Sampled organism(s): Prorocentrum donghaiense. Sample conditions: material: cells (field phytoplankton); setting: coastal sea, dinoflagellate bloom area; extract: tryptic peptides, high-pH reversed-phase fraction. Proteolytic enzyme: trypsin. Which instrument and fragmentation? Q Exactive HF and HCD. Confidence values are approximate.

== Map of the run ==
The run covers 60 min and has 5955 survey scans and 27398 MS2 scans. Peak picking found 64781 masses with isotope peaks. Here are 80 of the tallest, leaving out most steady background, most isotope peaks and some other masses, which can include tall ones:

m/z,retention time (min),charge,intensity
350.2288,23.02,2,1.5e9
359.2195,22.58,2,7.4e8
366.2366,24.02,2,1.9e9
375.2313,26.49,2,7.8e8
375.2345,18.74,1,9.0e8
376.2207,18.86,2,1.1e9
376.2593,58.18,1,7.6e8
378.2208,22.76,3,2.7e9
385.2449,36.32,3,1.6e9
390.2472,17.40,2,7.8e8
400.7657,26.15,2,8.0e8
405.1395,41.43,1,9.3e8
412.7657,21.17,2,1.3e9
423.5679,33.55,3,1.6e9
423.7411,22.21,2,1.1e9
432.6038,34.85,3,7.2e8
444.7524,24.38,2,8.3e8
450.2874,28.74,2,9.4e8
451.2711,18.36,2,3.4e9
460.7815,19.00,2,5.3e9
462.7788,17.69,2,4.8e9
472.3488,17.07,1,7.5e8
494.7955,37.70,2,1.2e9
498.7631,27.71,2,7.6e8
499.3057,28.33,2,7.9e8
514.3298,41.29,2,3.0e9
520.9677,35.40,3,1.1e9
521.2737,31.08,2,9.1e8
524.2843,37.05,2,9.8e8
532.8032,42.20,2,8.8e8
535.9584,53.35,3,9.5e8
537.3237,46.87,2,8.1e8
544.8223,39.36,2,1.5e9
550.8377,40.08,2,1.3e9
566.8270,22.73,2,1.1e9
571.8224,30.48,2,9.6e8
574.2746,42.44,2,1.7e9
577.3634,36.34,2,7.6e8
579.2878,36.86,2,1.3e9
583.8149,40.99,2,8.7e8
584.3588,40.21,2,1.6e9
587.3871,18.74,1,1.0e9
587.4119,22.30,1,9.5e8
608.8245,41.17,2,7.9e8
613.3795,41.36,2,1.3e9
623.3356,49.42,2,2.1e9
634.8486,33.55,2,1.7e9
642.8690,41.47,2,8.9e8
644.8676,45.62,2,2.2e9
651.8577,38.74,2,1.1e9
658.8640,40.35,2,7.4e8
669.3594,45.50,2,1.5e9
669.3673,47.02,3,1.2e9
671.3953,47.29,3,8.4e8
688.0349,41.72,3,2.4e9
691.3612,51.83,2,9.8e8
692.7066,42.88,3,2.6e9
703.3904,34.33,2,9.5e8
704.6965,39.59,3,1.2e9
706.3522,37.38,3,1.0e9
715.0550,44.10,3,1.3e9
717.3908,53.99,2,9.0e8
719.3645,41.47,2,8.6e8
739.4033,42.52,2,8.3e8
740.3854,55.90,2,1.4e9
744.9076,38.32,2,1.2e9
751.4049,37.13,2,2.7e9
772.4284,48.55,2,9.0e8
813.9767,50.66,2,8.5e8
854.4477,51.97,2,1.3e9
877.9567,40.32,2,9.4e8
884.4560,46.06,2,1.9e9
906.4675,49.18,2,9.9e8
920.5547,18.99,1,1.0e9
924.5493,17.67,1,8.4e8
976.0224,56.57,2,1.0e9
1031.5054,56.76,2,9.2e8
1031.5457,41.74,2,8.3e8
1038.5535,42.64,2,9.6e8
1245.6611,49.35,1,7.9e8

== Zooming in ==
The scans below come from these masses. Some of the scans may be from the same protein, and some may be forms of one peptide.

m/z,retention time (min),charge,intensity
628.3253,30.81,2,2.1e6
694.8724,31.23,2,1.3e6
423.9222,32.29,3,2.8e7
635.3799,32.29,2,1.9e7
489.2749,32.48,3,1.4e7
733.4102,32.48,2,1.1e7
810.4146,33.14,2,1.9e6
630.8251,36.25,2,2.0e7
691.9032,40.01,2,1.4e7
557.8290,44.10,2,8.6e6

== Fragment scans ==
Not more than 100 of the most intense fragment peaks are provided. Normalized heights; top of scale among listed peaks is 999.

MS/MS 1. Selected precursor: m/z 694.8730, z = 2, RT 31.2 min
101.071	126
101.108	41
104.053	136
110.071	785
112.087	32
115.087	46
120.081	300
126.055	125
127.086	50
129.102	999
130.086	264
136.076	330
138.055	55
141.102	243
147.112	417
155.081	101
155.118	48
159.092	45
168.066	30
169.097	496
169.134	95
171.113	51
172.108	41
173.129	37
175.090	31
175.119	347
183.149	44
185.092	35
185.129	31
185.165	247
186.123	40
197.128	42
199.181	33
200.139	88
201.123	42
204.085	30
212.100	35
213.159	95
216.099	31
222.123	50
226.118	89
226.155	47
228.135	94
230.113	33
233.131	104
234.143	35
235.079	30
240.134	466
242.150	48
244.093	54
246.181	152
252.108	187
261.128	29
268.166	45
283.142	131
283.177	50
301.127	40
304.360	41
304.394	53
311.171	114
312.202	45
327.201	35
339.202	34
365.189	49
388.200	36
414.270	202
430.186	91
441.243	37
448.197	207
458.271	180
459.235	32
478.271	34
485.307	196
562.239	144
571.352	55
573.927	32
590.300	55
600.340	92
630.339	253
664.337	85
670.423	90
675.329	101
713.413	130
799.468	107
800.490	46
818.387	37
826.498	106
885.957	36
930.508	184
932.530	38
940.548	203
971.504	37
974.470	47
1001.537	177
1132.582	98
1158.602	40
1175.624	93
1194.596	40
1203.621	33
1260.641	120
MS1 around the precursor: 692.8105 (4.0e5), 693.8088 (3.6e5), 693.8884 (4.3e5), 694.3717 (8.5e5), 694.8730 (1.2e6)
Matched peaks:
- y(1) +R, 175.119
- y(4) +PVS, 458.271
- y(5) +I, 571.352
- y(6) +V, 670.423
- y(7) +E, 799.468
- y(8) +M, 930.508
- y(9) +A, 1001.537
- y(10) +M, 1132.582
- y(11) +A, 1203.621
- y(12) +G, 1260.641
- b(2) +KG, 186.123
- b(4) +AM, 388.200
- b(5) +A, 459.235
- b(8) +MEV, 818.387
- y(4)-NH3, 441.243
- y(6)-NH3++, 327.201
- b(2)-NH3, 169.097
- b(3)-NH3, 240.134
- a(1), 101.108
- immonium M, 104.053
- immonium R-NH3, 112.087
Hits:
1. KGAMAMEVIPVSR | confident

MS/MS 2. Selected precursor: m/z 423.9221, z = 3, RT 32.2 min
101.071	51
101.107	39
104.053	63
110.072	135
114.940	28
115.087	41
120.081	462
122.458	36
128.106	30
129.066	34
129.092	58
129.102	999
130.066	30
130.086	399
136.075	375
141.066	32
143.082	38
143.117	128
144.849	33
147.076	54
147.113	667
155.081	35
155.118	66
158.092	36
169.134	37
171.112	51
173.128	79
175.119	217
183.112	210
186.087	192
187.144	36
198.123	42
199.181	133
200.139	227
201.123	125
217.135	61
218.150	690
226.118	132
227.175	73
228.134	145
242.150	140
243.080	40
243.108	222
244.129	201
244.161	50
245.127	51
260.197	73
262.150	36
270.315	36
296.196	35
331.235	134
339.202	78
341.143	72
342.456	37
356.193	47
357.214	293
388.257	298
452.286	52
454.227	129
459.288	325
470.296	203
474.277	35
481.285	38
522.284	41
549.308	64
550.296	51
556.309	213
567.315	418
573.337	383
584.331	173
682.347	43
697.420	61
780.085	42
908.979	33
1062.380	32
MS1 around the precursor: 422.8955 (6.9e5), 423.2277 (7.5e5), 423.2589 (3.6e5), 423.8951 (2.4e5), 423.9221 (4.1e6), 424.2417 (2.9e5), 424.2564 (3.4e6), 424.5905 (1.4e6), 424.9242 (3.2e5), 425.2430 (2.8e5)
Matched peaks:
- y(1) +K, 147.113
- y(2) +A, 218.150
- y(3) +I, 331.235
- y(4) +G, 388.257
- y(5) +A, 459.288
- y(6) +N, 573.337
- b(2) +KD, 244.129
- b(3) +L, 357.214
- b(4) +L, 470.296
- b(5) +N, 584.331
- b(6) +I, 697.420
- y(1)-H2O, 129.102
- y(1)-NH3, 130.086
- y(2)-H2O, 200.139
- y(2)-NH3, 201.123
- y(6)-NH3, 556.309
- b(2)-H2O, 226.118
- b(3)-H2O, 339.202
- b(4)-H2O, 452.286
- b(5)-NH3, 567.315
- a(1), 101.107
- internal AG-CO, 101.071
- internal AG, 129.066
- internal GI-CO, 143.117
- internal NA-CO, 158.092
- internal GI, 171.112
- internal NA, 186.087
- internal LL-CO, 199.181
- internal LL, 227.175
- internal LN, 228.134
- internal AGI, 242.150
- internal NAG, 243.108
- internal INAG, 356.193
Hits:
1. KDLLNINAGIAK | confident

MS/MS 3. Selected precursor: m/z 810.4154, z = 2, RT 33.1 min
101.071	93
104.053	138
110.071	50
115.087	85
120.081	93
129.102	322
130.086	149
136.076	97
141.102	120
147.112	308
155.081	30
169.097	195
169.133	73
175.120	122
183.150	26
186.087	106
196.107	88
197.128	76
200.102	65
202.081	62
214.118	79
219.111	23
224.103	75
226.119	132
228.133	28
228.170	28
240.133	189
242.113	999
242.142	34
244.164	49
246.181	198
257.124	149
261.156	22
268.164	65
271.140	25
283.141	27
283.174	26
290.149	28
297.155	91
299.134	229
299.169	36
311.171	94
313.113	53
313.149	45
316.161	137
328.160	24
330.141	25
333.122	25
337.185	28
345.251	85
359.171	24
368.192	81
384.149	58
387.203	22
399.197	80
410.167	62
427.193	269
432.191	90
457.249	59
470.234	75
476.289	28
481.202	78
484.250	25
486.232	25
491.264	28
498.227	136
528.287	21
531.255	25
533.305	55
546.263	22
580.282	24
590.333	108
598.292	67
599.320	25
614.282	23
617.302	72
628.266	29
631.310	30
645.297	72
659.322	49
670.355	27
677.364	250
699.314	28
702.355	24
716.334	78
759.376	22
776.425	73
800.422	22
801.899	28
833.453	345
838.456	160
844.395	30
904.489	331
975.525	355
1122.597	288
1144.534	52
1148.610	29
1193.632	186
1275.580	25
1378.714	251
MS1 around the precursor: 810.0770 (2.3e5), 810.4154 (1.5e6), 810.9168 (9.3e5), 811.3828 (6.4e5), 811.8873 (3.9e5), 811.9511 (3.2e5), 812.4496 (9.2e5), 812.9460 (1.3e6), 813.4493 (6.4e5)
Matched peaks:
- y(1) +K, 147.112
- y(2) +V, 246.181
- y(3) +V, 345.251
- y(4) +M, 476.289
- y(5) +G, 533.305
- y(6) +G, 590.333
- y(7) +S, 677.364
- y(8) +V, 776.425
- y(9) +G, 833.453
- y(10) +A, 904.489
- b(2) +PQ, 226.119
- b(3) +G, 283.141
- b(7), 716.334
- b(9) +AG, 844.395
- b(13), 1144.534
- b(14) +M, 1275.580
- y(1)-H2O, 129.102
- y(1)-NH3, 130.086
- y(2)-H2O, 228.170
- b(7)-NH3, 699.314
- p-NH3++, 801.899
- internal SGG, 202.081
- internal AGV, 228.133
- internal GQA, 257.124
- internal SGGM, 333.122
- internal GMVV, 387.203
- immonium Q, 101.071
- immonium M, 104.053
- immonium F, 120.081
Hits:
1. PQGQAFSAGVSGGMVVK | confident

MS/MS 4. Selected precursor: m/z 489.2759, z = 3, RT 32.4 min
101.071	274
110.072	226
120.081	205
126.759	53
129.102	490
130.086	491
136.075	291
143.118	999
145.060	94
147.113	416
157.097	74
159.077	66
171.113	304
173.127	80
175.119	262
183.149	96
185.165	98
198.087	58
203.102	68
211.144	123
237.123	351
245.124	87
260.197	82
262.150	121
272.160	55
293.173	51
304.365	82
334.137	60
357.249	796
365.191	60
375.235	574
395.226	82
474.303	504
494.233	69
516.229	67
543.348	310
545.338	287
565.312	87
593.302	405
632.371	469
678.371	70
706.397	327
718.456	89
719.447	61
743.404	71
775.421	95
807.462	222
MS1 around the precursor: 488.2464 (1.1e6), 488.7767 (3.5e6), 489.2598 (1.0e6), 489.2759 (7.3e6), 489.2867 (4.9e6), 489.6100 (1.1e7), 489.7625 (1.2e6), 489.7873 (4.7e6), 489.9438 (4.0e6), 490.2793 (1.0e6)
Matched peaks:
- y(1) +R, 175.119
- y(2) +S, 262.150
- y(3) +I, 375.235
- y(4) +V, 474.303
- y(5) +A, 545.338
- y(6) +S, 632.371
- b(4), 365.191
- b(5) +E, 494.233
- b(6) +V, 593.302
- y(2)-NH3, 245.124
- y(7)-NH3, 743.404
- immonium Q, 101.071
- immonium H, 110.072
Hits:
1. GGLHEVIQSAVISR | confident

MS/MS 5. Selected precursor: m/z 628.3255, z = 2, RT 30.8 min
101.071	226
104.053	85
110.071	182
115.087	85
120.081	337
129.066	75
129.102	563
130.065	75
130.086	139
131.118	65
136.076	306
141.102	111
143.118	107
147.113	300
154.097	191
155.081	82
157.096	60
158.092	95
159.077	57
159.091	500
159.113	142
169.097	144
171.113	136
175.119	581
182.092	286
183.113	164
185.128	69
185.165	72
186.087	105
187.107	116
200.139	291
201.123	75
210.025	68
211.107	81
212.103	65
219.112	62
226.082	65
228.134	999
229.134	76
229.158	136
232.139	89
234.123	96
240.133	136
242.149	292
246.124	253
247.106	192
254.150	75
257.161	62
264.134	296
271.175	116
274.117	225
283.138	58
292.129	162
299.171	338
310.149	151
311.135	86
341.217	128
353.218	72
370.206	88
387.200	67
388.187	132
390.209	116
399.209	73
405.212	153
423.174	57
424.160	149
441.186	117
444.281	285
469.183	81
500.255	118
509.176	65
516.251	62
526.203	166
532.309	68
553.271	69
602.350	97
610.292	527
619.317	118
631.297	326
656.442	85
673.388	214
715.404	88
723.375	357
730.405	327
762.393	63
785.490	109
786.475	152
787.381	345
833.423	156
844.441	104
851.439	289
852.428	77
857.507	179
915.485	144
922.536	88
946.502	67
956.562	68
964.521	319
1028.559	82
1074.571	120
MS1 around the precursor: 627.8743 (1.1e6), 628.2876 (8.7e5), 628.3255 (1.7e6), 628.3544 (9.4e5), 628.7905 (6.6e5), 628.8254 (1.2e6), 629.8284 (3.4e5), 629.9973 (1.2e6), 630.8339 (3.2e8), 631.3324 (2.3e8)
Matched peaks:
- y(1) +R, 175.119
- y(3) +SQ, 390.209
- y(4) +Y, 553.271
- y(5) +G, 610.292
- y(6) +L, 723.375
- y(7) +Q, 851.439
- y(8) +L, 964.521
- b(2) +QY, 292.129
- b(3) +L, 405.212
- y(1)-NH3, 158.092
- y(7)-H2O, 833.423
- y(8)-H2O, 946.502
- b(2)-H2O, 274.117
- b(3)-H2O, 387.200
- b(3)-NH3, 388.187
- b(4)-NH3, 516.251
- a(1), 101.071
- a(2), 264.134
- p-H2O++, 619.317
- internal QLG, 299.171
- immonium Y, 136.076
Hits:
1. QYLQLGYSQR | confident

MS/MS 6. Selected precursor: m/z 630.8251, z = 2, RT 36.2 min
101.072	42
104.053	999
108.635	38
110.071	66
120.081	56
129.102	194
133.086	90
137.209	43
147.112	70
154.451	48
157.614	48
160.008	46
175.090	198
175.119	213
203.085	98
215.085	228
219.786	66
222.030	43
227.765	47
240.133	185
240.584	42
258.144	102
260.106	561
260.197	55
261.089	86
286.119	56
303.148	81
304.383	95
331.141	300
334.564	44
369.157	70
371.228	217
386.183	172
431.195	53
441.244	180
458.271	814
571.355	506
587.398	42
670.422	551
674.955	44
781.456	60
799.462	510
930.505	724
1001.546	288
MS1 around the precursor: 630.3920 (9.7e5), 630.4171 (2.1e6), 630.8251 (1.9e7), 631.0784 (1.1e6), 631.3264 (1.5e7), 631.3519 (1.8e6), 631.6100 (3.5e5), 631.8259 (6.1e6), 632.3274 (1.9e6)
Relative to scan 1, this peptide measures about 128.10 Da lighter. Shared peaks include that scan's y(1), y(4), y(5), y(6), y(7), y(8) and y(9). Moved by the same mass: scan 1's b(4) to 260.106 (b(3) here), b(5) to 331.141 (b(4) here).
Matched peaks:
- y(1) +R, 175.119
- y(4) +PVS, 458.271
- y(5) +I, 571.355
- y(6) +V, 670.422
- y(7) +E, 799.462
- y(8) +M, 930.505
- y(9) +A, 1001.546
- b(3) +GAM, 260.106
- b(4) +A, 331.141
- y(4)-NH3, 441.244
- y(7)-H2O, 781.456
- a(2), 101.072
- a(4), 303.148
- internal AM-CO, 175.090
- internal AM, 203.085
- internal ME, 261.089
- internal AMEV, 431.195
- immonium M, 104.053
Hits:
1. GAMAMEVIPVSR | confident

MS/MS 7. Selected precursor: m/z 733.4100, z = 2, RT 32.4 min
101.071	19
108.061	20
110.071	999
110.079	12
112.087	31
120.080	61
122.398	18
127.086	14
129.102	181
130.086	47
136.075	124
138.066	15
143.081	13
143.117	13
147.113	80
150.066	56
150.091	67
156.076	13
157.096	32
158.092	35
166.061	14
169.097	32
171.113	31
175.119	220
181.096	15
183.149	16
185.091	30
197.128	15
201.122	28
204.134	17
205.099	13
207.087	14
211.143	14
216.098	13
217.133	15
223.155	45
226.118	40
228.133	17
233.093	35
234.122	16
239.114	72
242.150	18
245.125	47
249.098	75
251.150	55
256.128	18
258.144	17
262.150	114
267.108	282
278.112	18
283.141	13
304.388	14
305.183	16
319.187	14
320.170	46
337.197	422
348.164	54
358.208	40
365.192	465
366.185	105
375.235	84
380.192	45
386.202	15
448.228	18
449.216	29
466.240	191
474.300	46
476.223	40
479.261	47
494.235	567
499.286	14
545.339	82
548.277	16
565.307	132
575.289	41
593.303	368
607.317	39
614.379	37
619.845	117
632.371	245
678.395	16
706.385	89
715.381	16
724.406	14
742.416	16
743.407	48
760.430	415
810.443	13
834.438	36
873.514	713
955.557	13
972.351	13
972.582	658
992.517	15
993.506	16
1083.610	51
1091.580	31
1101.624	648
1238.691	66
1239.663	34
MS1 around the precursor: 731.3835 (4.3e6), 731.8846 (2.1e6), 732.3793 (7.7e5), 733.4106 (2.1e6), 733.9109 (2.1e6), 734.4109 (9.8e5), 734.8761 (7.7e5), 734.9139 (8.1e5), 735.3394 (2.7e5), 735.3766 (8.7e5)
Same neutral mass as scan 4, in a different charge state and at about the same time. Recurring here: scan 4's b(5), b(6), y(1), y(2), y(3), y(4), y(5) and y(6).
Matched peaks:
- y(1) +R, 175.119
- y(2) +S, 262.150
- y(3) +I, 375.235
- y(4) +V, 474.300
- y(5) +A, 545.339
- y(6) +S, 632.371
- y(7) +Q, 760.430
- y(8) +I, 873.514
- y(9) +V, 972.582
- y(10) +E, 1101.624
- y(11) +H, 1238.691
- y(11)++, 619.845
- b(3) +GGL, 228.133
- b(4) +H, 365.192
- b(5) +E, 494.235
- b(6) +V, 593.303
- b(7) +I, 706.385
- b(8) +Q, 834.438
- b(10) +SA, 992.517
- b(11) +V, 1091.580
- y(1)-NH3, 158.092
- y(2)-NH3, 245.125
- y(3)-NH3, 358.208
- y(7)-H2O, 742.416
- y(7)-NH3, 743.407
- y(9)-NH3, 955.557
- y(10)-H2O, 1083.610
- b(5)-H2O, 476.223
- b(6)-H2O, 575.289
- a(4), 337.197
- a(5), 466.240
- a(6), 565.307
- a(7), 678.395
- p-H2O++, 724.406
- internal GL-CO, 143.117
- internal GL, 171.113
- internal IS, 201.122
- internal QS, 216.098
- internal LH-CO, 223.155
- internal HE-CO, 239.114
- internal IQ, 242.150
- internal HE-H2O, 249.098
- internal LH, 251.150
- internal SAV, 258.144
- internal HE, 267.108
- internal LHE, 380.192
- internal QSAV, 386.202
- internal LHEV, 479.261
- immonium Q, 101.071
- immonium H, 110.071
- immonium R-NH3, 112.087
Hits:
1. GGLHEVIQSAVISR | confident

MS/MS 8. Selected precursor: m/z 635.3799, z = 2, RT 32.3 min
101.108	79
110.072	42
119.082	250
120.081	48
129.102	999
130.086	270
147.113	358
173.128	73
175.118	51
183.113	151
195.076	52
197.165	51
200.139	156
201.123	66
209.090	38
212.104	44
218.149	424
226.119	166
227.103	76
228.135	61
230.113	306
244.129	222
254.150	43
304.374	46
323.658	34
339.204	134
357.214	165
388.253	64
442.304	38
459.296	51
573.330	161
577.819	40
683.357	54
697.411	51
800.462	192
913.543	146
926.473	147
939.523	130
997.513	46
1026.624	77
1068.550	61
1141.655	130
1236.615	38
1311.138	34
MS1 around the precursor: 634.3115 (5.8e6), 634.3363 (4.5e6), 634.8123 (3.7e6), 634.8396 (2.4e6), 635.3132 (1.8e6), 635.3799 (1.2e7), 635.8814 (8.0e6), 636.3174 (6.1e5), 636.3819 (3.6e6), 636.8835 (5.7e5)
Same neutral mass as scan 2, in a different charge state and at about the same time. Shared peaks include that scan's b(2), b(3), b(6), y(1), y(2), y(4), y(5) and y(6).
Matched peaks:
- y(1) +K, 147.113
- y(2) +A, 218.149
- y(4) +GI, 388.253
- y(5) +A, 459.296
- y(6) +N, 573.330
- y(8) +NI, 800.462
- y(9) +L, 913.543
- y(10) +L, 1026.624
- y(11) +D, 1141.655
- b(2) +KD, 244.129
- b(3) +L, 357.214
- b(6) +LNI, 697.411
- b(9) +NAG, 939.523
- y(1)-H2O, 129.102
- y(1)-NH3, 130.086
- y(2)-H2O, 200.139
- y(2)-NH3, 201.123
- b(2)-H2O, 226.119
- b(2)-NH3, 227.103
- b(3)-H2O, 339.204
- a(1), 101.108
- internal LN, 228.135
Hits:
1. KDLLNINAGIAK | confident

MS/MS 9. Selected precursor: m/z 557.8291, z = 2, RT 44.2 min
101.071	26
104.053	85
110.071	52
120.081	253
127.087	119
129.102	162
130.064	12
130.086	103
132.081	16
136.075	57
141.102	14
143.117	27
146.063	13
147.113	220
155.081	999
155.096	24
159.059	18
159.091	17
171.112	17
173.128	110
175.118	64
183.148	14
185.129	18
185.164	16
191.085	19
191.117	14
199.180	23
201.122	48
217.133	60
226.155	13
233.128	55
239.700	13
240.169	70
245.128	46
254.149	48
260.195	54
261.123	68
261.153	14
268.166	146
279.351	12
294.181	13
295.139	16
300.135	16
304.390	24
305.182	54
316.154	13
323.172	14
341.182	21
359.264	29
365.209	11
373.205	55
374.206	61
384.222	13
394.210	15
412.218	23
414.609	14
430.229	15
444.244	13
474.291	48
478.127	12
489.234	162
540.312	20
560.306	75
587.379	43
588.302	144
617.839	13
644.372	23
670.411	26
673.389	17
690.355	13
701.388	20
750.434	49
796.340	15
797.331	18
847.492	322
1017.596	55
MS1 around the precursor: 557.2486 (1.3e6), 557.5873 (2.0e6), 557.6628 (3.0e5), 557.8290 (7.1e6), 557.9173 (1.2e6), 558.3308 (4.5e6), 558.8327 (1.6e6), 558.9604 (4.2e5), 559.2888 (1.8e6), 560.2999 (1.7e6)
Matched peaks:
- y(1) +K, 147.113
- y(2) +I, 260.195
- y(3) +V, 359.264
- y(4) +D, 474.291
- y(5) +L, 587.379
- y(6) +Y, 750.434
- y(7) +P, 847.492
- y(9) +GL, 1017.596
- b(2) +PG, 155.081
- b(3) +L, 268.166
- y(1)-H2O, 129.102
- y(1)-NH3, 130.086
- a(2), 127.087
- a(3), 240.169
- internal GL-CO, 143.117
- internal GL, 171.112
- internal PY-CO, 233.128
- internal PY, 261.123
- internal LPY, 374.206
- internal PYLD, 489.234
- internal PYLDV, 588.302
- internal PYLDVI, 701.388
- immonium Y, 136.075
Hits:
1. PGLPYLDVIK | confident

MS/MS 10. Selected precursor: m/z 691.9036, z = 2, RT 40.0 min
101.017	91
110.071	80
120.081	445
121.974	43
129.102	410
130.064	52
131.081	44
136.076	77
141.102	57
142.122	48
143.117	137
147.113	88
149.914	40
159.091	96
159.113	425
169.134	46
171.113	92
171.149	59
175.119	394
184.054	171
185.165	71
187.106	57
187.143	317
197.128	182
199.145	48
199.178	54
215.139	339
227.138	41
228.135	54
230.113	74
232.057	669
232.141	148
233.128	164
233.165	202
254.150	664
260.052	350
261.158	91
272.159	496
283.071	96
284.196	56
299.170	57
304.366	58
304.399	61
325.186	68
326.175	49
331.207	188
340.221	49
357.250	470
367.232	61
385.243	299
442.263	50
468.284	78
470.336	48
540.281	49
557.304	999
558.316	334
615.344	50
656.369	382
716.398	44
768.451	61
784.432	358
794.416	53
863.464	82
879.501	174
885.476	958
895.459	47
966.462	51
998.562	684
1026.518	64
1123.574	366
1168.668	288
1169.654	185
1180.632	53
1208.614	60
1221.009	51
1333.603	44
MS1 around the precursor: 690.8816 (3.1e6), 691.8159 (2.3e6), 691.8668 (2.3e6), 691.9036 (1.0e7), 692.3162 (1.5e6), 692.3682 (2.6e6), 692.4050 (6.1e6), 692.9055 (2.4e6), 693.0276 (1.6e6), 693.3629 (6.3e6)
Matched peaks:
- y(1) +R, 175.119
- y(2) +G, 232.141
- y(3) +V, 331.207
- y(5) +PE, 557.304
- y(6) +V, 656.369
- y(7) +Q, 784.432
- y(8) +T, 885.476
- y(9) +L, 998.562
- y(11) +GL, 1168.668
- b(2) +LT, 215.139
- b(3) +G, 272.159
- b(4) +L, 385.243
- y(5)-NH3, 540.281
- b(2)-H2O, 197.128
- b(3)-H2O, 254.150
- b(4)-H2O, 367.232
- a(2), 187.143
- a(4), 357.250
- internal GL-CO, 143.117
- internal GL, 171.113
- internal QV, 228.135
- internal TQ, 230.113
- internal GLL, 284.196
- internal QVP, 325.186
- internal LTQV, 442.263
Hits:
1. LTGLLTQVPEVGR | confident

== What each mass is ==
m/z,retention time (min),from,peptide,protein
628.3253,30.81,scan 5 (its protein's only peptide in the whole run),QYLQLGYSQR,Protein xylosyltransferase (A0ABN9T658) (rests on one peptide)
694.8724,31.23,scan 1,KGAMAMEVIPVSR,Peptidylprolyl isomerase (A0ABN9PFQ0)
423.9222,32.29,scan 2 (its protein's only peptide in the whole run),KDLLNINAGIAK,malate dehydrogenase (A0ABN9SJY1) (rests on one peptide)
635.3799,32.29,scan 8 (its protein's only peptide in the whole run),KDLLNINAGIAK,malate dehydrogenase (A0ABN9SJY1) (rests on one peptide)
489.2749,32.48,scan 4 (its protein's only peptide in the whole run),GGLHEVIQSAVISR,Uncharacterized protein (A0ABN9VLT5) (rests on one peptide)
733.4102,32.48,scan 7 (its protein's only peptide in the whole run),GGLHEVIQSAVISR,Uncharacterized protein (A0ABN9VLT5) (rests on one peptide)
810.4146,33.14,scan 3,PQGQAFSAGVSGGMVVK,Peptidylprolyl isomerase (A0ABN9PFQ0)
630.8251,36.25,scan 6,GAMAMEVIPVSR,Peptidylprolyl isomerase (A0ABN9PFQ0)
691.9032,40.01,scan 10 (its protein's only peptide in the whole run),LTGLLTQVPEVGR,RAB6-interacting golgin (A0ABN9XB27) (rests on one peptide)
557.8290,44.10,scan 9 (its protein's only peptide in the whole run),PGLPYLDVIK,Delta-aminolevulinic acid dehydratase (A0ABN9X1D5) (rests on one peptide)

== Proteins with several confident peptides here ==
- Scans 1, 3 and 6: 3 peptides of Peptidylprolyl isomerase (PCOR1329_LOCUS679, A0ABN9PFQ0, Prorocentrum cordatum). These scans cover residues 92-104 and 109-125 of its 202 residues.